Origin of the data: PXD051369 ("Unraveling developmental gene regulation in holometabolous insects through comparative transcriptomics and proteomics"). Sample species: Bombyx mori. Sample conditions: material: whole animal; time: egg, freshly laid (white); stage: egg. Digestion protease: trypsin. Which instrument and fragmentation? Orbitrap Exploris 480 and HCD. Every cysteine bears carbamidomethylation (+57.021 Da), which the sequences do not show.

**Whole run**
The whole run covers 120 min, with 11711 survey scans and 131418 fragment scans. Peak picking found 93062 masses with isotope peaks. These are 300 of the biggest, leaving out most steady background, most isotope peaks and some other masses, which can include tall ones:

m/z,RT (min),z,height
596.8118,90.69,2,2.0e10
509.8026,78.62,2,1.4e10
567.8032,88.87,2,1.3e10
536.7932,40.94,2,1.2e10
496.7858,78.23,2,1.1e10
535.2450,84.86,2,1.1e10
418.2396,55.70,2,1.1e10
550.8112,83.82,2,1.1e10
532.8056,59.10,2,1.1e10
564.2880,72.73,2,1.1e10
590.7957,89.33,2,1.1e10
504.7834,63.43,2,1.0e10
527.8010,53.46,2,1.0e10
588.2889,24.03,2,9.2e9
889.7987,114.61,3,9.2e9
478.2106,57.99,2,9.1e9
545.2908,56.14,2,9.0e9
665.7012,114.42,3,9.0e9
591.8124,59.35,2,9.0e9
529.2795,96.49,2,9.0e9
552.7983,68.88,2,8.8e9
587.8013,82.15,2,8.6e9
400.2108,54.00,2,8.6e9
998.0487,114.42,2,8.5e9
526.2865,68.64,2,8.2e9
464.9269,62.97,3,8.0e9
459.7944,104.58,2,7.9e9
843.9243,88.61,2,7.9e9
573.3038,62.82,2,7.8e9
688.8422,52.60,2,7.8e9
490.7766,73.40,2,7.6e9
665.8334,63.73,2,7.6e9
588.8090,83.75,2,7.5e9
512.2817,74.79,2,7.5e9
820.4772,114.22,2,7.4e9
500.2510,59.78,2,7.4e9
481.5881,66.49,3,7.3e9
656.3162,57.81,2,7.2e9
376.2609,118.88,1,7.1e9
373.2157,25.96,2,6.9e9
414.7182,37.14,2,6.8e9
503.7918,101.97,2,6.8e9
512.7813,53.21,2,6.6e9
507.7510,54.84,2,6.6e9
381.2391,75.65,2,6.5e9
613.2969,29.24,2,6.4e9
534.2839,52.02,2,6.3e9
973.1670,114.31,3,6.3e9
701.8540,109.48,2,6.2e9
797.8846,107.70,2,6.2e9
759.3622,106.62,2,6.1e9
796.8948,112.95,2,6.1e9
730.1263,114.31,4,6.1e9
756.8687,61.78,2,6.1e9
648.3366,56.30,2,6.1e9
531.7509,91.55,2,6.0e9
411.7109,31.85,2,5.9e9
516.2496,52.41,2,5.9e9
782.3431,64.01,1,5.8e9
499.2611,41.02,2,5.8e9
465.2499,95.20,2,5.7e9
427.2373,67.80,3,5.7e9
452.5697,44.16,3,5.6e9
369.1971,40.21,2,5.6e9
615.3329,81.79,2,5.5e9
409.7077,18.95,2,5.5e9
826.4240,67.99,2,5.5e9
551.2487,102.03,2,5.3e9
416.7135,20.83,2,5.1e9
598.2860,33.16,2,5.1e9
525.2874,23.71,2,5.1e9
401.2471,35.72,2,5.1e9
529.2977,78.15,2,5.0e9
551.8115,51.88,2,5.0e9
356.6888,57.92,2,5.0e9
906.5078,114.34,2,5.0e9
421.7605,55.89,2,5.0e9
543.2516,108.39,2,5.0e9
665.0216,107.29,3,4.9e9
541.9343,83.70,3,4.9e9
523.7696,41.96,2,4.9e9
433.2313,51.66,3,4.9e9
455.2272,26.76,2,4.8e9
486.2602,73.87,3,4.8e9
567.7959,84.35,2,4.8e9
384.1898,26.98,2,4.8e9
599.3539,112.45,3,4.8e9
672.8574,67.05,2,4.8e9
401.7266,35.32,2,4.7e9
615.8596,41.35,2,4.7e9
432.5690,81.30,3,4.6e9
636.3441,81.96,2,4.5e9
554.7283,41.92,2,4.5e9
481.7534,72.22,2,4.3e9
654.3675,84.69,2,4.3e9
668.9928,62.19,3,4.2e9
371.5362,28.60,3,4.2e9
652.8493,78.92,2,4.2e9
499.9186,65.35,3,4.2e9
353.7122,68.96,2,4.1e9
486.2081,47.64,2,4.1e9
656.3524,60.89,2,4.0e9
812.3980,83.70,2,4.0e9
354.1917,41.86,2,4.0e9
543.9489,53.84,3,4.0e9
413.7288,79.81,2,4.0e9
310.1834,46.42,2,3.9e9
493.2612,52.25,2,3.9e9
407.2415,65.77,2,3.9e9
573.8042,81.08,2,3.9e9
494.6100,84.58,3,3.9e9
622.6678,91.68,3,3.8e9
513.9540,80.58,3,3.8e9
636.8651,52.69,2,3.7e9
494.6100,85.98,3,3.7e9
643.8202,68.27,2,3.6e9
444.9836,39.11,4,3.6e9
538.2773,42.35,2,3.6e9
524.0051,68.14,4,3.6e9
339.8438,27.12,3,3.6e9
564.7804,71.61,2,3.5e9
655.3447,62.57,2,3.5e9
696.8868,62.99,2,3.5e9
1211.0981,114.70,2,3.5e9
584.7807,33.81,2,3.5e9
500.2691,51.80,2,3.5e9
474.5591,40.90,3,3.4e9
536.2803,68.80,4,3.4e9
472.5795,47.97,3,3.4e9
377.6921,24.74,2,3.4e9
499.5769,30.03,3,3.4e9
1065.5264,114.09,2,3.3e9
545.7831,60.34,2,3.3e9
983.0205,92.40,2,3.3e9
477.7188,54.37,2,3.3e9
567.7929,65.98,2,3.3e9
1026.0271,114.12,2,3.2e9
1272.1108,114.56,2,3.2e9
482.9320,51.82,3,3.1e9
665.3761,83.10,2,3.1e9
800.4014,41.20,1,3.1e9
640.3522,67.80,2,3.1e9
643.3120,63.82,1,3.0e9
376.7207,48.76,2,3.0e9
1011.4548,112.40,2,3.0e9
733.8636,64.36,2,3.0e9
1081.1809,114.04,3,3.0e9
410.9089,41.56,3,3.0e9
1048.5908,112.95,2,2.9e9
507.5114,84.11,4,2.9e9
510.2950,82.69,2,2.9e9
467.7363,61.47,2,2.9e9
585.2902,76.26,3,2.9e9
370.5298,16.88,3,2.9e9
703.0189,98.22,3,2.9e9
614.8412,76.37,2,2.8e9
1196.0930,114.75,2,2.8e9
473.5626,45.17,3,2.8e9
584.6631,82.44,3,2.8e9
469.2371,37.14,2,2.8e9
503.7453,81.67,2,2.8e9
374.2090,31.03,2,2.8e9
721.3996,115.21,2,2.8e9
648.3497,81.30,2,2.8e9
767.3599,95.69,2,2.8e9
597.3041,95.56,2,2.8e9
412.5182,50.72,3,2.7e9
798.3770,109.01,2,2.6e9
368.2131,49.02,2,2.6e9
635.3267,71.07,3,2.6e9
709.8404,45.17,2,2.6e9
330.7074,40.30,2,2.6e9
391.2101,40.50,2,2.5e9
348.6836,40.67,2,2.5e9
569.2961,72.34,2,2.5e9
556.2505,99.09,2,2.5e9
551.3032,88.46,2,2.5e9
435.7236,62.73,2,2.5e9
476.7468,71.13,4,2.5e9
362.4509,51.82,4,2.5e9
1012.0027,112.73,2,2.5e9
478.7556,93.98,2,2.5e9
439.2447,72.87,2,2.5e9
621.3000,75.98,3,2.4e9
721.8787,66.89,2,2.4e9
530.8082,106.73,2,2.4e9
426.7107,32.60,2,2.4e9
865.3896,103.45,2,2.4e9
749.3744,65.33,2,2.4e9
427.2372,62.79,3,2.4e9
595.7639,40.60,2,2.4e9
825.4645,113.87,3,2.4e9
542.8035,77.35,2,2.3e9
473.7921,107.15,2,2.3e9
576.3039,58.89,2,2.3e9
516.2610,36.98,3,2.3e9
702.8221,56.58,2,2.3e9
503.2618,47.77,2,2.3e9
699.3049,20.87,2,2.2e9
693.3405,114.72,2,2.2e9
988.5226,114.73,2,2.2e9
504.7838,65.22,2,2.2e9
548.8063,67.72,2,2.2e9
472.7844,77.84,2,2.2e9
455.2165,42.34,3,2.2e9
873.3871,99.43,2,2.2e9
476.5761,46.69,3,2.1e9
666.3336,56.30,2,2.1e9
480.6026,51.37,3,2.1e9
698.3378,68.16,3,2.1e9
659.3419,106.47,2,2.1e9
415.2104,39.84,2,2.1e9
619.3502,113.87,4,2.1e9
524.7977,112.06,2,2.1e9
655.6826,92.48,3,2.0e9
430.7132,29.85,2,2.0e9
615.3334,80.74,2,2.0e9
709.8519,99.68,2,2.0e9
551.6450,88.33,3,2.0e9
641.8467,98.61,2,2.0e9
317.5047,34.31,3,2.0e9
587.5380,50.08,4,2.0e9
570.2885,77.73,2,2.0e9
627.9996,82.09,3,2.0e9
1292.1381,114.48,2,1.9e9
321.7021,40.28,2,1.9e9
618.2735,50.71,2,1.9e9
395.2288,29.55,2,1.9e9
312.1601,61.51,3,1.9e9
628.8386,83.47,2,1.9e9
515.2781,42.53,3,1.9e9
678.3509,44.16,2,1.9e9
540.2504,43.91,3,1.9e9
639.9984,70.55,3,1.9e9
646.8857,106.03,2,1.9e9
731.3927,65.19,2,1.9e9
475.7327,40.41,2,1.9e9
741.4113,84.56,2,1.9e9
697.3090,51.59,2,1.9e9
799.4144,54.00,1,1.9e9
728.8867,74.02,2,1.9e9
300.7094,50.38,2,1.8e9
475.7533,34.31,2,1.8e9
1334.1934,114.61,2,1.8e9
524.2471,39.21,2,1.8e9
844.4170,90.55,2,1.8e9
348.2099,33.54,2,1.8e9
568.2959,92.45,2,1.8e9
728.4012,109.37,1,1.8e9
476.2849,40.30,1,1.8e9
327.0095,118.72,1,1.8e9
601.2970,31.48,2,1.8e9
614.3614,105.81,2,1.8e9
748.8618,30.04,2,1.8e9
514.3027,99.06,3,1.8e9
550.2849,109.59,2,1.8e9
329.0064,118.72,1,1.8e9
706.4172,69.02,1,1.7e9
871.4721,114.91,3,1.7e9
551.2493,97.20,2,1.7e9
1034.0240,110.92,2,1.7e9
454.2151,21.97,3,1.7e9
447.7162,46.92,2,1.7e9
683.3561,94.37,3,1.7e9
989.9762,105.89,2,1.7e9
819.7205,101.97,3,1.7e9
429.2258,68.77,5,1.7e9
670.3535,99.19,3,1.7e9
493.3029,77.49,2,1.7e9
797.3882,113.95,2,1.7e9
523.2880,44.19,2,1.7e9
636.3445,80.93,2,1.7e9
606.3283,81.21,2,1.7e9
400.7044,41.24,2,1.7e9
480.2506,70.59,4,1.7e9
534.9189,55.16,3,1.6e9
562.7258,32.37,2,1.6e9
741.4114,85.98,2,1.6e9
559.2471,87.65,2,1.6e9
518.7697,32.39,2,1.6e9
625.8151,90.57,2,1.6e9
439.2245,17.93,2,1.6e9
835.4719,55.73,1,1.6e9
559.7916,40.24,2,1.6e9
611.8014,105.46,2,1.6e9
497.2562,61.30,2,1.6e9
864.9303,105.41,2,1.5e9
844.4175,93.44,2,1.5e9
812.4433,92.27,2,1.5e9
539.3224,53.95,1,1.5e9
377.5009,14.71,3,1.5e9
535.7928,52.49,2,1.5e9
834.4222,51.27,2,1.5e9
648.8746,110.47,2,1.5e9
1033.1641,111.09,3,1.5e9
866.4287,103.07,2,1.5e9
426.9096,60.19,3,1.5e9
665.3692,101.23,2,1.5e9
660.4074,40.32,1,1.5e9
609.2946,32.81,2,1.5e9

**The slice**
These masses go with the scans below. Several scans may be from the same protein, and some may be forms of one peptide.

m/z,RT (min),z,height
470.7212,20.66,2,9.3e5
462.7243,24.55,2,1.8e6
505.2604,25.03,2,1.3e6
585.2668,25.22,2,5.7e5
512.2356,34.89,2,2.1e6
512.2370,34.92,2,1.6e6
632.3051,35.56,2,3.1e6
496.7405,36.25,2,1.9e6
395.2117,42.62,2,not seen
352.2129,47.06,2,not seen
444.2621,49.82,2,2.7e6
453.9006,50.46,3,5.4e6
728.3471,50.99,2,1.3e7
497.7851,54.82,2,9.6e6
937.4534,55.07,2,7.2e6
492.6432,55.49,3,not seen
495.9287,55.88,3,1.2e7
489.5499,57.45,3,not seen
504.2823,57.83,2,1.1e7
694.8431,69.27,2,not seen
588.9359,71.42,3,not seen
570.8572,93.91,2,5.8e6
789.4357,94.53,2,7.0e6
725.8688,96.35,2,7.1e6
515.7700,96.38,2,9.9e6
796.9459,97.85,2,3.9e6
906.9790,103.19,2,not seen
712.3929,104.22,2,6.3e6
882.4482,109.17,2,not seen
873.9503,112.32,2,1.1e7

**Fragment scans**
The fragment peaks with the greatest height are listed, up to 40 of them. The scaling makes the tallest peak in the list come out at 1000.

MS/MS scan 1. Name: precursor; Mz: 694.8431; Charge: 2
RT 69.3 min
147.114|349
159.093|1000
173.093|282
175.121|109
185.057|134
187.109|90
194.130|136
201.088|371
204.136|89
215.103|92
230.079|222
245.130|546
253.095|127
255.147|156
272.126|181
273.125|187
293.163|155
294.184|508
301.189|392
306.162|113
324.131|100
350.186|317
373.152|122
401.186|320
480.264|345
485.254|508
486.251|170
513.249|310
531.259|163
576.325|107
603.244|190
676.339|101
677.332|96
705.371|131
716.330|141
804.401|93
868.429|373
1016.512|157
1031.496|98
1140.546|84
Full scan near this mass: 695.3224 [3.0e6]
Interpretation: AEATPDFNEIPGK
Reliability: fairly confident, 85%
Next best: anything else - doubtful, 15%
Protein: G protein pathway suppressor 1 (693104, Q2F5R2)
Fragment annotation:
y1 147.11
a2 173.09
y2-NH3 187.11
b2 201.09
y2 204.14
b3 272.13
y3 301.19
internal PDFNE 603.24
internal PDFNEI 716.33
y9 1016.51

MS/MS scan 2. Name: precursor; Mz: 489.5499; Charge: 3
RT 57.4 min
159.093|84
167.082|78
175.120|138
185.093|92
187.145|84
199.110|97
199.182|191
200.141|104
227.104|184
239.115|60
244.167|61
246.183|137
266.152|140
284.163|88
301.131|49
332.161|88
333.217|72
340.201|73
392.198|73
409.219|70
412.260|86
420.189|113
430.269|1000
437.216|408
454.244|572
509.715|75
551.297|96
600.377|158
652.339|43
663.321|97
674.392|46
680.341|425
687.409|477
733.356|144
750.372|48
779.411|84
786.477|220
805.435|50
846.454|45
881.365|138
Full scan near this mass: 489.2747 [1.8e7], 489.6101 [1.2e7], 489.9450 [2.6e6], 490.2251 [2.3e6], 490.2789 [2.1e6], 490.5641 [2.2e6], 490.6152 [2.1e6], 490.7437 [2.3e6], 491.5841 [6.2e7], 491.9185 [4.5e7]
Interpretation: VWYHGEWCSSR
Reliability: fairly confident, 90%
Protein: ATP-dependent RNA helicase (A0A8R2QYR7)
Fragment annotation:
immonium W 159.09
y1 175.12
y3-NH3 332.16
y8^2 509.72
y7 881.37

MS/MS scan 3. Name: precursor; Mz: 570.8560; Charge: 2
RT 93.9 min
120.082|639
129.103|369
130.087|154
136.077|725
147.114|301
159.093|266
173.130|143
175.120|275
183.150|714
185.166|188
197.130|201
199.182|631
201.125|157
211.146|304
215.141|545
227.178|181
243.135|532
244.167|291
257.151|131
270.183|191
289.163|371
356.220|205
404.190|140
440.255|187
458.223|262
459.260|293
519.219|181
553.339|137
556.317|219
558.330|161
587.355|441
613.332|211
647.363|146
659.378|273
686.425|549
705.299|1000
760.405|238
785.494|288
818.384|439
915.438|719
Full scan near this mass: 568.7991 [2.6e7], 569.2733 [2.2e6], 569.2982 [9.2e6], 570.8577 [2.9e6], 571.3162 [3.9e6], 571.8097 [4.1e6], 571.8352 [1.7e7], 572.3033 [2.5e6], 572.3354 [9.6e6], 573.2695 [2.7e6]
Interpretation: ELLVVGGINVK
Reliability: confident, 99%
Protein: ATP-dependent RNA helicase (A0A8R2QYR7)
Fragment annotation:
y1-H2O 129.10
y1-NH3 130.09
y1 147.11
a2 215.14
b2 243.14
b3 356.22
y6 587.36
y7 686.43
y8 785.49
Probably co-isolated: LIPLWDDNR (2+), giving y1 175.12, b2 227.18, y2 289.16, y3 404.19, y4 519.22, y5 705.30, y6 818.38, y7 915.44

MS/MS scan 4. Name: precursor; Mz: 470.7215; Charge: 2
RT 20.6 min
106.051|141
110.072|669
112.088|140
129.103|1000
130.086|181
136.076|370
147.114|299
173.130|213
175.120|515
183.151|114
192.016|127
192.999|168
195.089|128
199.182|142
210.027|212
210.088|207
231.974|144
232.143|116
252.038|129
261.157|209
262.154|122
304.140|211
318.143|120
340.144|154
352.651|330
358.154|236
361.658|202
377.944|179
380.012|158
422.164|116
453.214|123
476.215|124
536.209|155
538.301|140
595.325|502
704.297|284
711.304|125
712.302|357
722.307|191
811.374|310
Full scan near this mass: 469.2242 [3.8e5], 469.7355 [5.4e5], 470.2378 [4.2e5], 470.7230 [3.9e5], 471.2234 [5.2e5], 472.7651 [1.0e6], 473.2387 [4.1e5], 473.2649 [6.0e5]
Interpretation: M[Oxidation]HHNVSIS
Reliability: leaning, 80%
Next best: anything else - doubtful, 20%
Protein: ATP-dependent RNA helicase (A0A8R2QYR7), if the peptide is right
Fragment annotation:
y1 106.05
immonium H 110.07
b5^2 318.14
b6-H2O^2 352.65
b6^2 361.66
b3 422.16
b4 536.21
b6-H2O 704.30
b6 722.31

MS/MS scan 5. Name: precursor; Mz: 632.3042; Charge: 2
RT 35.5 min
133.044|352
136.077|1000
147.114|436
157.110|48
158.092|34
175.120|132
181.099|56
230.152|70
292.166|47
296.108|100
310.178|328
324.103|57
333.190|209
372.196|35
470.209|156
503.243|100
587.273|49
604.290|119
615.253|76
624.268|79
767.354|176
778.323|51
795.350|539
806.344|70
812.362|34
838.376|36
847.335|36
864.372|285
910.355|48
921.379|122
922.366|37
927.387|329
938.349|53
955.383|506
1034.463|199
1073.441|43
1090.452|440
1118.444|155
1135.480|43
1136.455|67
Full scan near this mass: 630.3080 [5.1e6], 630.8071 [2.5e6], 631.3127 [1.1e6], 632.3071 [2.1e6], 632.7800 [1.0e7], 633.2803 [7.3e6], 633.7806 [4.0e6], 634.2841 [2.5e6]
Interpretation: TKLDCDNLER
Reliability: fairly confident, 90%
Protein: ATP-dependent RNA helicase (A0A8R2QYR7)
Fragment annotation:
immonium C(cam) 133.04
y1-H2O 157.11
y1-NH3 158.09
y1 175.12
b2 230.15
y6 806.34
y7 921.38
y8 1034.46
Probably co-isolated: RNTMEYCYK (2+), giving y1 147.11, y2 310.18, y3 470.21, b4 503.24, b6 795.35, b7 955.38, b8 1118.44

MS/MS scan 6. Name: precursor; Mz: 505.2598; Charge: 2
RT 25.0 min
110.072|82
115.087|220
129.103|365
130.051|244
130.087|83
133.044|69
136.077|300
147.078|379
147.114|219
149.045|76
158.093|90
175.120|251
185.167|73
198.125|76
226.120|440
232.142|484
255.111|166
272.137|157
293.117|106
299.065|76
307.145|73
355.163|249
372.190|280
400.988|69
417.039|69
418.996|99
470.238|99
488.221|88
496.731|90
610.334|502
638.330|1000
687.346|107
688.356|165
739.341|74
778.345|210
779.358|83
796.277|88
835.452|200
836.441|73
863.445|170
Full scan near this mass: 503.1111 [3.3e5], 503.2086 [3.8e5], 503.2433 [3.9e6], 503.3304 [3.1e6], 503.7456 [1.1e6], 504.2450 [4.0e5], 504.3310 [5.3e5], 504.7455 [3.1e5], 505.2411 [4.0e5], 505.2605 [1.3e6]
Interpretation: DRPTPAPQQ
Reliability: fairly confident, 95%
Protein: AD domain-containing protein (101742083, A0A8R1WEE5)
Fragment annotation:
y1-NH3 130.05
y1 147.08
b2-NH3 255.11
b2 272.14
y3-NH3 355.16
y3 372.19
b4 470.24
a6 610.33
b6 638.33
a8 835.45
b8 863.45

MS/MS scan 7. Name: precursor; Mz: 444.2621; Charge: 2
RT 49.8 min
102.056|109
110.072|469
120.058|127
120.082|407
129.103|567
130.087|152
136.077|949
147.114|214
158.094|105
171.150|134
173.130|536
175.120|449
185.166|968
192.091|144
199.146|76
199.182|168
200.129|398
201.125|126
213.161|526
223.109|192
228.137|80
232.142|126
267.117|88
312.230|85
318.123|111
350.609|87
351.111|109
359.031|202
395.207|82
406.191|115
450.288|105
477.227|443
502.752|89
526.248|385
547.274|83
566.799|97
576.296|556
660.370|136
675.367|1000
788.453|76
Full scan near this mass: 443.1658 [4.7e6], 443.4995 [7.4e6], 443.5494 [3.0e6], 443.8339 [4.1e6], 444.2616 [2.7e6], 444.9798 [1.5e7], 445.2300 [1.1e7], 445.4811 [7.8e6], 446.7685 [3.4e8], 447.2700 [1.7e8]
Interpretation: VIVVAACR
Reliability: confident, 99%
Protein: Rho GTPase-activating protein 1 (A0A8R2LUN2)
Fragment annotation:
y1-NH3 158.09
internal VV-CO 171.15
y1 175.12
a2 185.17
internal VV 199.15
b2 213.16
b3 312.23
y2-NH3 318.12
y3 406.19
y4 477.23
y5 576.30
y6 675.37
y7 788.45

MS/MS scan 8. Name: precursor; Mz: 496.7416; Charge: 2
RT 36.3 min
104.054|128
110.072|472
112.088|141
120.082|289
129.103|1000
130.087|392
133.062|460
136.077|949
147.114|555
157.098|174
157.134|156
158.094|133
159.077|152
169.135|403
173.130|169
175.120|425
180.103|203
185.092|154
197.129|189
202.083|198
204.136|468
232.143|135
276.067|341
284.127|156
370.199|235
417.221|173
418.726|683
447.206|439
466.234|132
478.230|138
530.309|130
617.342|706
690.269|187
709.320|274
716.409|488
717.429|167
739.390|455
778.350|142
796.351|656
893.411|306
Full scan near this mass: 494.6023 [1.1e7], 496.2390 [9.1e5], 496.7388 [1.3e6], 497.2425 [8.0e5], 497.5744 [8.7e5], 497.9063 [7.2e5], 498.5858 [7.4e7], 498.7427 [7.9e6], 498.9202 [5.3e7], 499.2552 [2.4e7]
Interpretation: VPSNEFDGK
Reliability: confident, 99%
Protein: ATP-dependent RNA helicase (A0A8R2QYR7)
Fragment annotation:
immonium F 120.08
y1-H2O 129.10
y1-NH3 130.09
y1 147.11
a2 169.14
b2 197.13
y2 204.14
y8^2 447.21
y4 466.23
y6 709.32
y7-H2O 778.35
y7 796.35
y8 893.41

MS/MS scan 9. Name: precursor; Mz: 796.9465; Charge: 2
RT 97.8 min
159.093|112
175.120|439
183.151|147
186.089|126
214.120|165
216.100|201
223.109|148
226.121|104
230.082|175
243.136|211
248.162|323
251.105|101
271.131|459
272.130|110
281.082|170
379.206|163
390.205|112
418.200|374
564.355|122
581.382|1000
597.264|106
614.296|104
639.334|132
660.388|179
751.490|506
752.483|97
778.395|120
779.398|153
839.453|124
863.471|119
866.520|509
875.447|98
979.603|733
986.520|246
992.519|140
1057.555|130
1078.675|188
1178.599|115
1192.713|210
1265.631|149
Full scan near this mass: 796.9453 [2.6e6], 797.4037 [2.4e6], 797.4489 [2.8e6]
Interpretation: ANNTNVIDGIPPIVR
Reliability: confident, 99%
Protein: Rho GTPase-activating protein 1 (A0A8R2LUN2)
Fragment annotation:
y1 175.12
b2 186.09
internal NV 214.12
internal NT 216.10
y5-NH3 564.36
y5 581.38
b6-NH3 597.26
b6 614.30
y7 751.49
y8 866.52
y9 979.60
y10 1078.68
y11 1192.71

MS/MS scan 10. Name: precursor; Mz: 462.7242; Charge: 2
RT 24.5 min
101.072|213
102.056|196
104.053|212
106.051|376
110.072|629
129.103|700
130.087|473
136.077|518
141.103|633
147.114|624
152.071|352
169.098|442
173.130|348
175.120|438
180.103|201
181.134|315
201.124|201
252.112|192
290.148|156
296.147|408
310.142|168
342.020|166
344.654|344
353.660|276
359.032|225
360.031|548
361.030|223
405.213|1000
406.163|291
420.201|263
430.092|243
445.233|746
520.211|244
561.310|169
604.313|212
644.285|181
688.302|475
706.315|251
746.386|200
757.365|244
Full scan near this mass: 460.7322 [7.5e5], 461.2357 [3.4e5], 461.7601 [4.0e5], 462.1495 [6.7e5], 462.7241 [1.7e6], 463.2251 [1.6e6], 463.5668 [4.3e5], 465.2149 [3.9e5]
Interpretation: MHHNVSIS
Reliability: leaning, 75%
Next best: anything else - doubtful, 25%
Protein: ATP-dependent RNA helicase (A0A8R2QYR7), if the peptide is right
Fragment annotation:
immonium M 104.05
y1 106.05
immonium H 110.07
y2-H2O 201.12
b5^2 310.14
b6-H2O^2 344.65
b6^2 353.66
b3 406.16
b4 520.21
b6-H2O 688.30
b6 706.32

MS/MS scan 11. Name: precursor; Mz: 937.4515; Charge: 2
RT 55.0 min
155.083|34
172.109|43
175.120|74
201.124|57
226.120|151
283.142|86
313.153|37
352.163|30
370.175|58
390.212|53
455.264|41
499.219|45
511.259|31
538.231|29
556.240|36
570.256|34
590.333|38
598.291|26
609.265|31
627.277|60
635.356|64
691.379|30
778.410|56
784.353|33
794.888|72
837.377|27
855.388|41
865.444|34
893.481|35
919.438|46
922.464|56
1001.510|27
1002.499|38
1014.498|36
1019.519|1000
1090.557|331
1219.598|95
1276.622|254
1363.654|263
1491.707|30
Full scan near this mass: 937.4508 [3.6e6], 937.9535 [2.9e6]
Interpretation: DIGPQSGEAPGSSTSLNTR
Reliability: confident, 99%
Protein: G protein pathway suppressor 1 (693104, Q2F5R2)
Fragment annotation:
internal GP 155.08
y1 175.12
a2 201.12
internal PQ 226.12
internal GPQ 283.14
internal PQS 313.15
internal GPQS 370.18
y3 390.21
internal PQSGE 499.22
b5 511.26
internal PQSGEA 570.26
y5 590.33
b6 598.29
y6 691.38
y7 778.41
b8 784.35
y16^2 794.89
b9-H2O 837.38
b9 855.39
y8 865.44
y9 922.46
y10-H2O 1001.51
y10-NH3 1002.50
y10 1019.52
y11 1090.56
y12 1219.60
y13 1276.62
y14 1363.65
y15 1491.71

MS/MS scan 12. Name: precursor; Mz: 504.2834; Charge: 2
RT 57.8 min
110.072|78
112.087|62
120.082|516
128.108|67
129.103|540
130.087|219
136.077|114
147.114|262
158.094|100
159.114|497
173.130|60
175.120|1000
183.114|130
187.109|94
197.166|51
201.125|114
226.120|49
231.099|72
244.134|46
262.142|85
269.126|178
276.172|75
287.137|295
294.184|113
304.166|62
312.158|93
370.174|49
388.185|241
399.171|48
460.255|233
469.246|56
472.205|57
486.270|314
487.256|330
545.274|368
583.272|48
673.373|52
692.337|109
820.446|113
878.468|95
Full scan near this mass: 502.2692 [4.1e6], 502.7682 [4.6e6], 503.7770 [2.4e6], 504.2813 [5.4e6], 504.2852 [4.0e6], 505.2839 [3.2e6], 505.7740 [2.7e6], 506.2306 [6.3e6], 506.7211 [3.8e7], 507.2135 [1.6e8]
Interpretation: KDNLEIFK as its M+1 isotope
Reliability: leaning, 75%
Next best: anything else - doubtful, 25%
Protein: ATP-dependent RNA helicase (A0A8R2QYR7), if the peptide is right
Fragment annotation:
immonium F 120.08
y1-H2O 129.10
y1-NH3 130.09
y1 147.11
b2-H2O 226.12
b2 244.13
y2-H2O 276.17
y2 294.18
b5-NH3 583.27
y7 878.47

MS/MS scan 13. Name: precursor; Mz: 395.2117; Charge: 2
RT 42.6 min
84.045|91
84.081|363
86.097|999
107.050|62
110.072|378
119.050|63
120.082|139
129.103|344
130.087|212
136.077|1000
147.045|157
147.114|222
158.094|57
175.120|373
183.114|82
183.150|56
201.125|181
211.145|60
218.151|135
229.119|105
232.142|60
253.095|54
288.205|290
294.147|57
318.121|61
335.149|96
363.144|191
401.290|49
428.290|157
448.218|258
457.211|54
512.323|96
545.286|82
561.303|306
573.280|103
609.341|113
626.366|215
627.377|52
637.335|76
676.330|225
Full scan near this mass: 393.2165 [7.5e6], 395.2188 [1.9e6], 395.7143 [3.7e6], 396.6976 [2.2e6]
Interpretation: LDLGTDR
Reliability: leaning, 80%
Next best: anything else - doubtful, 20%
Protein: ATP-dependent RNA helicase (A0A8R2QYR7), if the peptide is right
Fragment annotation:
immonium L/I 86.10
y1-NH3 158.09
y1 175.12
a2 201.13
b2 229.12
y4 448.22
y5 561.30
y6 676.33

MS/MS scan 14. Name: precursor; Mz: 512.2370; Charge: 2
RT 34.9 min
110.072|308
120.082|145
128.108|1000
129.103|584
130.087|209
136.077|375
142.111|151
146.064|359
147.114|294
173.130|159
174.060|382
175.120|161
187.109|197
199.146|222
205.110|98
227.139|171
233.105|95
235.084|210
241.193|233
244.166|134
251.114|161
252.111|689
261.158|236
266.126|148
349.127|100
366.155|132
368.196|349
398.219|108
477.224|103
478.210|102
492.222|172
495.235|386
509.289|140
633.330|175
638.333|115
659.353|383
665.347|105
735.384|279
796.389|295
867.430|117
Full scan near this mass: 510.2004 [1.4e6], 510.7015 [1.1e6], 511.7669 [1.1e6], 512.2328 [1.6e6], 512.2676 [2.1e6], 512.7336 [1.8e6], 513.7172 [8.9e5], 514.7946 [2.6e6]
Interpretation: [Acetyl]-MDPEHQPK
Reliability: confident, 99%
Protein: Rho GTPase-activating protein 1 (A0A8R2LUN2)
Fragment annotation:
immonium H 110.07
y1-H2O 129.10
y1-NH3 130.09
a1 146.06
y1 147.11
b1 174.06
y2-NH3 227.14
y2 244.17
y6^2 368.20
internal PEHQ 492.22
y4 509.29
y5 638.33
y6 735.38

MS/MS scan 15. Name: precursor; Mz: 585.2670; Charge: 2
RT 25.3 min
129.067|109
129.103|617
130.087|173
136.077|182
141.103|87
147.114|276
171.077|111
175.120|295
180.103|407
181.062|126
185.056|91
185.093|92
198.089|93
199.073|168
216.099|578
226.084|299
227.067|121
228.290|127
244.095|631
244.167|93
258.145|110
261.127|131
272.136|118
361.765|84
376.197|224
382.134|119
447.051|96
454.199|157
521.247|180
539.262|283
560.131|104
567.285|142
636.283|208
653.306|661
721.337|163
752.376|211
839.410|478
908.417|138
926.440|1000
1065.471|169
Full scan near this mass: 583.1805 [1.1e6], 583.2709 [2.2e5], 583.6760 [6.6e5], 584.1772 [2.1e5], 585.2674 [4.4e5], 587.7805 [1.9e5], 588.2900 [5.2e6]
Interpretation: NESSVNYSNR
Reliability: confident, 99%
Protein: Zinc finger protein on ecdysone puffs (A0A8R2APL5)
Fragment annotation:
immonium Y 136.08
y1 175.12
a2 216.10
b2-H2O 226.08
b2-NH3 227.07
b2 244.10
y2-NH3 272.14
y3 376.20
y4-H2O 521.25
y4 539.26
y5-NH3 636.28
y5 653.31
y6 752.38
y7 839.41
y8 926.44

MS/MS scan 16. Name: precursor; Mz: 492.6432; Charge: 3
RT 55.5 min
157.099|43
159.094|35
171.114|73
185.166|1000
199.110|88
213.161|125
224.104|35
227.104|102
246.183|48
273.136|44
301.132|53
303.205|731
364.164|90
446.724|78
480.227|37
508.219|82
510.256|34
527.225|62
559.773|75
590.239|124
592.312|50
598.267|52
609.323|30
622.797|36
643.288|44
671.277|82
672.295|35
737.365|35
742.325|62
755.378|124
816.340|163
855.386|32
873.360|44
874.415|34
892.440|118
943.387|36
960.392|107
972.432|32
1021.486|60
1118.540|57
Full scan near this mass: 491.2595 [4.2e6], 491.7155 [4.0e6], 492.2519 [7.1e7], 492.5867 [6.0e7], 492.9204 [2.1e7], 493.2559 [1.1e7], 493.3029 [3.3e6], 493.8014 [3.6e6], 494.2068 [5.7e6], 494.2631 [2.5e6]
Interpretation: no confident match

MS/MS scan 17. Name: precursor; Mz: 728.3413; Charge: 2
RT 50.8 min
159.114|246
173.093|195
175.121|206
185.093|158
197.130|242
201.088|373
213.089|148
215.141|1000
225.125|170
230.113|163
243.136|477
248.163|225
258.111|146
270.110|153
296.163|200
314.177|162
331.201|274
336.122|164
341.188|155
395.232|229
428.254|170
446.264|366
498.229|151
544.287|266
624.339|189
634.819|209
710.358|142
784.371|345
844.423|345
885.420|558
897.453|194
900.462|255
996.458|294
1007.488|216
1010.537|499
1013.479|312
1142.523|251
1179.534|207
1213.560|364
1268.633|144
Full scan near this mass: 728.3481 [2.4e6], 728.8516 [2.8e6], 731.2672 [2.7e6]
Interpretation: ELAEQTCTQFTK
Reliability: fairly confident, 90%
Protein: ATP-dependent RNA helicase (A0A8R2QYR7)
Fragment annotation:
internal AE-CO 173.09
internal AE 201.09
a2 215.14
b2-H2O 225.13
internal QT 230.11
b2 243.14
y2 248.16
internal EQ 258.11
b3-H2O 296.16
b3 314.18
y3 395.23
y5 624.34
y6 784.37
y7 885.42
y8-NH3 996.46
y8 1013.48
y9 1142.52
y10 1213.56

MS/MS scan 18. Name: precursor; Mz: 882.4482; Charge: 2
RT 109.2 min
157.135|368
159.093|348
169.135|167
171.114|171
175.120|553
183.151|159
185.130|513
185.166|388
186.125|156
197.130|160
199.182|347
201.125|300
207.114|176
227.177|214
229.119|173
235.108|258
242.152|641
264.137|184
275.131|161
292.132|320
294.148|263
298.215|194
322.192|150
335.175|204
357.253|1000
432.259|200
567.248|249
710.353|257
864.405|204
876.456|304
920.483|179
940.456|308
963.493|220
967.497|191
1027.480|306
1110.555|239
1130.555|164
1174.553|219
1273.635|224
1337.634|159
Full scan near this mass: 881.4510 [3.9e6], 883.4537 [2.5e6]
Interpretation: ALIQYFSPYLSADM[Oxidation]K as its M+1 isotope
Reliability: confident, 99%
Protein: G protein pathway suppressor 1 (693104, Q2F5R2)
Fragment annotation:
a2 157.14
b2 185.13
y2 294.15
b3 298.22
y5 567.25
y8-CH4SO 876.46
b8 920.48
y8 940.46
y9 1027.48
y10-CH4SO 1110.56
y10 1174.55
y11 1337.63

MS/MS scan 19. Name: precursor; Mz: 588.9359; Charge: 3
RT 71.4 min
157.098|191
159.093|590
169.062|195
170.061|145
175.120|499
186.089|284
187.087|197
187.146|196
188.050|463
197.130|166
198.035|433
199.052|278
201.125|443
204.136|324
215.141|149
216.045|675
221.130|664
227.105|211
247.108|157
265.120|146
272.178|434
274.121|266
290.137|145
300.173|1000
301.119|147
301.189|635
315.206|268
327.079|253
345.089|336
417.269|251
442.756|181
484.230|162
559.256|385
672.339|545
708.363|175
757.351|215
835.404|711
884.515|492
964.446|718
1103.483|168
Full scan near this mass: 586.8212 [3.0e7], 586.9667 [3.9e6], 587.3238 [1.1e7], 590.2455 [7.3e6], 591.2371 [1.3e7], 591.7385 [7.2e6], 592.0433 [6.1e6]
Interpretation: TFGNELSCVCLHGDR
Reliability: fairly confident, 90%
Protein: ATP-dependent RNA helicase (A0A8R2QYR7)
Fragment annotation:
y1 175.12
a2 221.13
y4 484.23
y6 757.35
y9 1103.48

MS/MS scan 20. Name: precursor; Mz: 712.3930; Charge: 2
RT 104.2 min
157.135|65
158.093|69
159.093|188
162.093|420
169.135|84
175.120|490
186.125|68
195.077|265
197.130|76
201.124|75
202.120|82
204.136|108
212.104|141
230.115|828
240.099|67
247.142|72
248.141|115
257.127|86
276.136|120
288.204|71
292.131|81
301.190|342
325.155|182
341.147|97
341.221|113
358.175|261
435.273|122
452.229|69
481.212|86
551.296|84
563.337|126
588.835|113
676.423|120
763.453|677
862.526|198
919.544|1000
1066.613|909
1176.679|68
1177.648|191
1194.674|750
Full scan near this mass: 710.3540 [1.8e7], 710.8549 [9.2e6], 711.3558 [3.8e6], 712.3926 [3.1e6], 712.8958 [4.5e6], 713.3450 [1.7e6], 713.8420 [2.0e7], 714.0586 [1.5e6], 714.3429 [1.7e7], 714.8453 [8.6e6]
Interpretation: TQQFGVSLQFIR
Reliability: confident, 99%
Protein: Rho GTPase-activating protein 1 (A0A8R2LUN2)
Fragment annotation:
y1-NH3 158.09
y1 175.12
internal SL 201.12
a2 202.12
b2-H2O 212.10
b2 230.12
internal QF-CO 248.14
internal QQ 257.13
internal QF 276.14
y2 288.20
b3-NH3 341.15
b3 358.18
y3 435.27
y4 563.34
y10-H2O^2 588.84
y5 676.42
y6 763.45
y7 862.53
y8 919.54
y9 1066.61
y10-H2O 1176.68
y10-NH3 1177.65
y10 1194.67

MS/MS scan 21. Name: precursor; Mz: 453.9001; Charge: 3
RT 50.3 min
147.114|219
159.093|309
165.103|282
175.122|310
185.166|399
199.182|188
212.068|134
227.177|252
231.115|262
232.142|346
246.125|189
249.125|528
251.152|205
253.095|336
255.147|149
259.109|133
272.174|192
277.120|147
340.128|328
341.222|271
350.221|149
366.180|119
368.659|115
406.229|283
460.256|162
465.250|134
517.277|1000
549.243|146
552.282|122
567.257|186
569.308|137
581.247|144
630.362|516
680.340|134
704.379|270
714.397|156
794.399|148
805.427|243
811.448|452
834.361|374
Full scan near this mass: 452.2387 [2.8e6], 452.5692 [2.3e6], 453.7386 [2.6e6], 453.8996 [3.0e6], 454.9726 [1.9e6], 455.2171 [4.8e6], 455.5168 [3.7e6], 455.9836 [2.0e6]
Interpretation: FQSWPNAEKPR
Reliability: fairly confident, 90%
Protein: Rho GTPase-activating protein 1 (A0A8R2LUN2)
Fragment annotation:
immonium W 159.09
y1 175.12
y2-NH3 255.15
b2-NH3 259.11
y2 272.17
y7^2 406.23
b4 549.24
y6 714.40
y7 811.45

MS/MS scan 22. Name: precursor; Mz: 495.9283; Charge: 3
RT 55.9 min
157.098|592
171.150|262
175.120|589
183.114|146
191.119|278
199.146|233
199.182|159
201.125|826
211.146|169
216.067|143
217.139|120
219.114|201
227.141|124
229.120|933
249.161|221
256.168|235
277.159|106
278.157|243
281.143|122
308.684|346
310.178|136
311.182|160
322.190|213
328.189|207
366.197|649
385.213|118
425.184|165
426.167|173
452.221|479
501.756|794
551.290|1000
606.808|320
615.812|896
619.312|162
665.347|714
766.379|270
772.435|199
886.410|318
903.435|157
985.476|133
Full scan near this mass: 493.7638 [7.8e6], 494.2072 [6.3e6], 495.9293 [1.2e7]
Interpretation: GVVEVVGDDEVGRR
Reliability: confident, 99%
Protein: Rho GTPase-activating protein 1 (A0A8R2LUN2)
Fragment annotation:
b2 157.10
internal VV-CO 171.15
y1 175.12
internal VV 199.15
internal VE-CO 201.13
internal VE 229.12
b3 256.17
y5^2 308.68
internal VVE-H2O 310.18
internal VVE 328.19
y6^2 366.20
b4 385.21
y8^2 452.22
y9^2 501.76
y10^2 551.29
y11-H2O^2 606.81
y11^2 615.81
y12^2 665.35
y8-NH3 886.41
y8 903.44
y9-NH3 985.48

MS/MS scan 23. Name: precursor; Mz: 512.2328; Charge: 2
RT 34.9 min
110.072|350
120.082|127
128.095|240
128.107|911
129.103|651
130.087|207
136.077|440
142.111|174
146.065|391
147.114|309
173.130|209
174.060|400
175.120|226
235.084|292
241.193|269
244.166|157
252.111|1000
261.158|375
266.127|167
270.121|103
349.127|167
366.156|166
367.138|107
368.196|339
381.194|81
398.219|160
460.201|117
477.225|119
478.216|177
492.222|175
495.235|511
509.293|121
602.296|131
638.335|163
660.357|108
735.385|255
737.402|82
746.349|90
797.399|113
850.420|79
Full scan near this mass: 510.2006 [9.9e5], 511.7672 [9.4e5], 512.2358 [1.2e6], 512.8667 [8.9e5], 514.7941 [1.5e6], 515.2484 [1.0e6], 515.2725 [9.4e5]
The same precursor as scan 14 and at about the same time. Shared peaks include scan 14's b1, y1, y2, y4, y5, y6 and y6^2.
Interpretation: [Acetyl]-MDPEHQPK
Reliability: confident, 99%
Protein: Rho GTPase-activating protein 1 (A0A8R2LUN2)
Fragment annotation:
immonium H 110.07
y1-H2O 129.10
y1-NH3 130.09
a1 146.07
y1 147.11
b1 174.06
y2 244.17
y6^2 368.20
internal PEHQ 492.22
y4 509.29
y5 638.34
y6 735.39
y7 850.42

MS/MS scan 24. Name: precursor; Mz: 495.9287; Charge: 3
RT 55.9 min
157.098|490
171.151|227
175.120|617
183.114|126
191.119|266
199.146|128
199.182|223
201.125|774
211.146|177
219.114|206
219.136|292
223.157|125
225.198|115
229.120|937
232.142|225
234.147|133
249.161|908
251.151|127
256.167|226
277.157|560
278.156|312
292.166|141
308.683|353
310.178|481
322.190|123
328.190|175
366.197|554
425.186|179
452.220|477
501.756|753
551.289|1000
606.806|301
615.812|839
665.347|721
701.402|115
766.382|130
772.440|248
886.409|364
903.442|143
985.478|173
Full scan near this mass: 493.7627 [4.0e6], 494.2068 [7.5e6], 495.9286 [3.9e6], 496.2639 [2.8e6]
Same precursor as scan 22 and at about the same time. Shared peaks include scan 22's y5^2, y6^2, y8, y8^2, y9^2, y10^2, y11^2 and y12^2.
Interpretation: GVVEVVGDDEVGRR
Reliability: confident, 99%
Protein: Rho GTPase-activating protein 1 (A0A8R2LUN2)
Fragment annotation:
b2 157.10
internal VV-CO 171.15
y1 175.12
internal VV 199.15
internal VE-CO 201.13
internal VE 229.12
b3 256.17
y5^2 308.68
internal VVE-H2O 310.18
internal VVE 328.19
y6^2 366.20
y8^2 452.22
y9^2 501.76
y10^2 551.29
y11-H2O^2 606.81
y11^2 615.81
y12^2 665.35
y8-NH3 886.41
y8 903.44
y9-NH3 985.48

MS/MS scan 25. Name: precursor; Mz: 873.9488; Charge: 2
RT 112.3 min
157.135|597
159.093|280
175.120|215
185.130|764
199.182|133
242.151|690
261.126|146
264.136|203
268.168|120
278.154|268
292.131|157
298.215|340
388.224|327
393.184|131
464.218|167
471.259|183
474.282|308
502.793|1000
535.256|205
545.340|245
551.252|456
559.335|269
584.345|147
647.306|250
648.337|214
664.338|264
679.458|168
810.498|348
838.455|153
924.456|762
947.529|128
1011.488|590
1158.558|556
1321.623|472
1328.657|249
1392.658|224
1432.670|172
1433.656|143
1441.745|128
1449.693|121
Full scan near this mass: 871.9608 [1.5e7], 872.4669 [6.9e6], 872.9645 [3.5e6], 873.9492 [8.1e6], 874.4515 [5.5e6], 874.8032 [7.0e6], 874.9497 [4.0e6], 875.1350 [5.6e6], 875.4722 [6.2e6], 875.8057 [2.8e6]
Interpretation: ALIQYFSPYLSADMK
Reliability: confident, 99%
Protein: G protein pathway suppressor 1 (693104, Q2F5R2)
Fragment annotation:
a2 157.14
b2 185.13
internal IQ 242.15
y2-NH3 261.13
internal QY-CO 264.14
y2 278.15
internal QY 292.13
b3 298.22
y3 393.18
y4 464.22
y5 551.25
y6-NH3 647.31
y6 664.34
y8 924.46
y9 1011.49
y10 1158.56
y11 1321.62
y12 1449.69

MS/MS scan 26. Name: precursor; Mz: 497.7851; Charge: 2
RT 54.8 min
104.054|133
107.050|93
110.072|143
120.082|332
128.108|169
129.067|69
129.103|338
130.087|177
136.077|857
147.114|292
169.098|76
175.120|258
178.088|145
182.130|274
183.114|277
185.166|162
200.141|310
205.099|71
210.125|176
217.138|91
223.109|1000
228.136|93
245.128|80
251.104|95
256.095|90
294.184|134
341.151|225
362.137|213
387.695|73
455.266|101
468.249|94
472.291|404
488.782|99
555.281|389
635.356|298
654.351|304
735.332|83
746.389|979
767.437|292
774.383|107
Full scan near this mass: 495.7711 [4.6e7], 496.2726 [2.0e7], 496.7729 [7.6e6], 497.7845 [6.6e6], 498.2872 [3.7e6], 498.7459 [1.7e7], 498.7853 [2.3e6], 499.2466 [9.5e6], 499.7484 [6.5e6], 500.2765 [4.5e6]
Interpretation: QVIVSSSFK
Reliability: confident, 99%
Protein: G protein pathway suppressor 1 (693104, Q2F5R2)
Fragment annotation:
immonium F 120.08
y1-H2O 129.10
y1-NH3 130.09
y1 147.11
a2 200.14
b2-H2O 210.13
b2 228.14
y2 294.18
y4 468.25
prec-H2O^2 488.78
y5 555.28
y6 654.35
y7 767.44

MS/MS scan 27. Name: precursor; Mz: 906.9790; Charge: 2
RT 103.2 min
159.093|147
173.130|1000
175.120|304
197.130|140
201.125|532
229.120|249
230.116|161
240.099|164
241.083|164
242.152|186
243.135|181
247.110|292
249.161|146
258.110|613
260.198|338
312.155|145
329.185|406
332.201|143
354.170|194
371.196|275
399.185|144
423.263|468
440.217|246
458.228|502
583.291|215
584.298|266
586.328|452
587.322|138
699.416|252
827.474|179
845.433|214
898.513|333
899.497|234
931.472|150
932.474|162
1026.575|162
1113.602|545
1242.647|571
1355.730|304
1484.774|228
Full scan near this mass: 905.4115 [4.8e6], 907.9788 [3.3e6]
Interpretation: SLQELESQAQLYYLK
Reliability: confident, 99%
Protein: ATP-dependent RNA helicase (A0A8R2QYR7)
Fragment annotation:
a2 173.13
b2 201.13
internal QE-CO 230.12
internal QE-H2O 240.10
internal LQ 242.15
internal EL 243.14
internal QE 258.11
y2 260.20
b3-NH3 312.16
b3 329.19
internal LQE 371.20
y3 423.26
b4-H2O 440.22
b4 458.23
y4 586.33
y5 699.42
y6 827.47
y7 898.51
y8 1026.58
y9 1113.60
y10 1242.65
y11 1355.73
y12 1484.77

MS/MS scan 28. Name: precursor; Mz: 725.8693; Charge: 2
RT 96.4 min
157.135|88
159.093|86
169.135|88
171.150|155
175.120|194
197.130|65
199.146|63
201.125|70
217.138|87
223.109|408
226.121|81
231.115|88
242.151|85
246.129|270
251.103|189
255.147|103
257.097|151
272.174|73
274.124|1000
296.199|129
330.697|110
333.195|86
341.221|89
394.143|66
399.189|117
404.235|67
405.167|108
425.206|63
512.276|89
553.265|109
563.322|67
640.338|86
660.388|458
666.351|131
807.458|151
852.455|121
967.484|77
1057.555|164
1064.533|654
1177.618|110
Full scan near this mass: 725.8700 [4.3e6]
Interpretation: LCIPDSVLQYDK
Reliability: confident, 99%
Protein: Rho GTPase-activating protein 1 (A0A8R2LUN2)
Fragment annotation:
a2 246.13
b2 274.12
internal VLQ 341.22
internal PDSV 399.19
y3 425.21
internal PDSVL 512.28
y4 553.27
internal PDSVLQ 640.34
y5 666.35
y7 852.46
y8 967.48
y9 1064.53
y10 1177.62

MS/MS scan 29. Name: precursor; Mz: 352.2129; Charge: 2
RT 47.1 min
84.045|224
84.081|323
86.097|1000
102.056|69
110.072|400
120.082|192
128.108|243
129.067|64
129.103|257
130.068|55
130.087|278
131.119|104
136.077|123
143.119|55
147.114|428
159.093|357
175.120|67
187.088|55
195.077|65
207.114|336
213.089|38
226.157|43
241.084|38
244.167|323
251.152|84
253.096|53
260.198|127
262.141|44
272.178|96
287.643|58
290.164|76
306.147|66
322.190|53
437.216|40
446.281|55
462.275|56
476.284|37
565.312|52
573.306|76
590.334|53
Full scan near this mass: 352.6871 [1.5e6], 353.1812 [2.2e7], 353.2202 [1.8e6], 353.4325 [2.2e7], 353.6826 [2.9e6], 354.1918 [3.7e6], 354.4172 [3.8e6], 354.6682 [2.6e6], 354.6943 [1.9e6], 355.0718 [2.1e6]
Interpretation: unknown

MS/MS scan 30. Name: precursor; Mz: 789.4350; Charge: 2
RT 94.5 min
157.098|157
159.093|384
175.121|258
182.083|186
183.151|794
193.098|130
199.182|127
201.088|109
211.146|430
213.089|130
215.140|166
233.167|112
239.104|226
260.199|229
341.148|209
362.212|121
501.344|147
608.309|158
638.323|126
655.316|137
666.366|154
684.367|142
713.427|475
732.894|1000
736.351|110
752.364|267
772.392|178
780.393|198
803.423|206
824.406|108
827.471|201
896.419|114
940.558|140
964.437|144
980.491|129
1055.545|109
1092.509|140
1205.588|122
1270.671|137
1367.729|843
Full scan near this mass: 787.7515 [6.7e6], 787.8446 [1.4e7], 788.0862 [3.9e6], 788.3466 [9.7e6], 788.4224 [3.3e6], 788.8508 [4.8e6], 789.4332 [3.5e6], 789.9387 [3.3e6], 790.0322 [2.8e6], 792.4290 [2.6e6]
Interpretation: LPPSNELNPDQLLK
Reliability: confident, 99%
Protein: Rho GTPase-activating protein 1 (A0A8R2LUN2)
Fragment annotation:
a2 183.15
b2 211.15
internal PD 213.09
y2 260.20
internal PDQ 341.15
y4 501.34
b6 638.32
y12^2 684.37
y6 713.43
y13^2 732.89
y7 827.47
y8 940.56
b11 1205.59
y11 1270.67
y12 1367.73

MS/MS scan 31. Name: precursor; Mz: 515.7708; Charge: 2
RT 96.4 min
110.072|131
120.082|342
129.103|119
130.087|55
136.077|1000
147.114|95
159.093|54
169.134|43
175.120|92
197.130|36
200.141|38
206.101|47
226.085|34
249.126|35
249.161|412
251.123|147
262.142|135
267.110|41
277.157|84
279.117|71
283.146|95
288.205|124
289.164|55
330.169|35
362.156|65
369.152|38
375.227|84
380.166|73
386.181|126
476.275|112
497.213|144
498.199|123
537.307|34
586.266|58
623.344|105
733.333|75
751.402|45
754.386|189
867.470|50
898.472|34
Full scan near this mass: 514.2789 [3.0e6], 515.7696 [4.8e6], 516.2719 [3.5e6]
Interpretation: YLMFTLDK
Reliability: confident, 99%
Protein: Rho GTPase-activating protein 1 (A0A8R2LUN2)
Fragment annotation:
immonium F 120.08
y1-H2O 129.10
y1-NH3 130.09
immonium Y 136.08
y1 147.11
internal FT 249.13
a2 249.16
internal MF-CO 251.12
y2 262.14
b2 277.16
internal MF 279.12
internal TLD 330.17
internal MFT-H2O 362.16
y3 375.23
internal MFT 380.17
y4 476.28
y5 623.34
y6 754.39
y7 867.47

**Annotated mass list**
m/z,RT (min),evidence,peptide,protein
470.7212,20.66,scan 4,M[Oxidation]HHNVSIS (uncertain),"ATP-dependent RNA helicase (A0A8R2QYR7), if the peptide is right"
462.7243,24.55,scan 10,MHHNVSIS (uncertain),"ATP-dependent RNA helicase (A0A8R2QYR7), if the peptide is right"
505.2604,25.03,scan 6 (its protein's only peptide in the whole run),DRPTPAPQQ,AD domain-containing protein (A0A8R1WEE5) (rests on one peptide)
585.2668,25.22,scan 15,NESSVNYSNR,Zinc finger protein on ecdysone puffs (A0A8R2APL5)
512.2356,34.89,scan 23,[Acetyl]-MDPEHQPK,Rho GTPase-activating protein 1 (A0A8R2LUN2)
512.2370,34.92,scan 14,[Acetyl]-MDPEHQPK,Rho GTPase-activating protein 1 (A0A8R2LUN2)
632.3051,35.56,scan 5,TKLDCDNLER,ATP-dependent RNA helicase (A0A8R2QYR7)
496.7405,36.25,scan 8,VPSNEFDGK,ATP-dependent RNA helicase (A0A8R2QYR7)
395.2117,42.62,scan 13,LDLGTDR (uncertain),"ATP-dependent RNA helicase (A0A8R2QYR7), if the peptide is right"
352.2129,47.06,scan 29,not assigned,-
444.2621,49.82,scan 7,VIVVAACR,Rho GTPase-activating protein 1 (A0A8R2LUN2)
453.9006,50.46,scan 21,FQSWPNAEKPR,Rho GTPase-activating protein 1 (A0A8R2LUN2)
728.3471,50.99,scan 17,ELAEQTCTQFTK,ATP-dependent RNA helicase (A0A8R2QYR7)
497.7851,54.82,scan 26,QVIVSSSFK,G protein pathway suppressor 1 (Q2F5R2)
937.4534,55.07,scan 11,DIGPQSGEAPGSSTSLNTR,G protein pathway suppressor 1 (Q2F5R2)
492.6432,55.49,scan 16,not assigned,-
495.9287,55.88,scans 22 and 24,GVVEVVGDDEVGRR,Rho GTPase-activating protein 1 (A0A8R2LUN2)
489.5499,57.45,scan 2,VWYHGEWCSSR,ATP-dependent RNA helicase (A0A8R2QYR7)
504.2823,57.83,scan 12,KDNLEIFK as its M+1 isotope (uncertain),"ATP-dependent RNA helicase (A0A8R2QYR7), if the peptide is right"
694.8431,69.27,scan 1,AEATPDFNEIPGK,G protein pathway suppressor 1 (Q2F5R2)
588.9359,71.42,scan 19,TFGNELSCVCLHGDR,ATP-dependent RNA helicase (A0A8R2QYR7)
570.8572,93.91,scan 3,ELLVVGGINVK,ATP-dependent RNA helicase (A0A8R2QYR7)
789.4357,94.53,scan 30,LPPSNELNPDQLLK,Rho GTPase-activating protein 1 (A0A8R2LUN2)
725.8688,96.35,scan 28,LCIPDSVLQYDK,Rho GTPase-activating protein 1 (A0A8R2LUN2)
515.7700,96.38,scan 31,YLMFTLDK,Rho GTPase-activating protein 1 (A0A8R2LUN2)
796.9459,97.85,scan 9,ANNTNVIDGIPPIVR,Rho GTPase-activating protein 1 (A0A8R2LUN2)
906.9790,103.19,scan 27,SLQELESQAQLYYLK,ATP-dependent RNA helicase (A0A8R2QYR7)
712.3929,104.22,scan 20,TQQFGVSLQFIR,Rho GTPase-activating protein 1 (A0A8R2LUN2)
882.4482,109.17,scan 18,ALIQYFSPYLSADM[Oxidation]K as its M+1 isotope,G protein pathway suppressor 1 (Q2F5R2)
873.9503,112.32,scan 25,ALIQYFSPYLSADMK,G protein pathway suppressor 1 (Q2F5R2)

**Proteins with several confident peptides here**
- Scans 1, 11, 18, 25 and 26: 4 peptides of G protein pathway suppressor 1 (693104, Q2F5R2). These scans cover residues 210-222, 292-300, 356-370 and 455-473 of its 480 residues.
- Scans 2, 3, 5, 8, 17, 19 and 27: 7 peptides of ATP-dependent RNA helicase (A0A8R2QYR7). These scans cover residues 293-304, 316-326, 510-519, 523-537, 614-624, 671-679 and 706-720 of its 728 residues. Scans 4, 10, 12 and 13 may belong here too.
- Scans 7, 9, 14, 20, 21, 22, 23, 24, 28, 30 and 31: 9 peptides of Rho GTPase-activating protein 1 (A0A8R2LUN2). These scans cover residues 1-8, 114-157, 247-258, 298-324 and 400-410 of its 493 residues.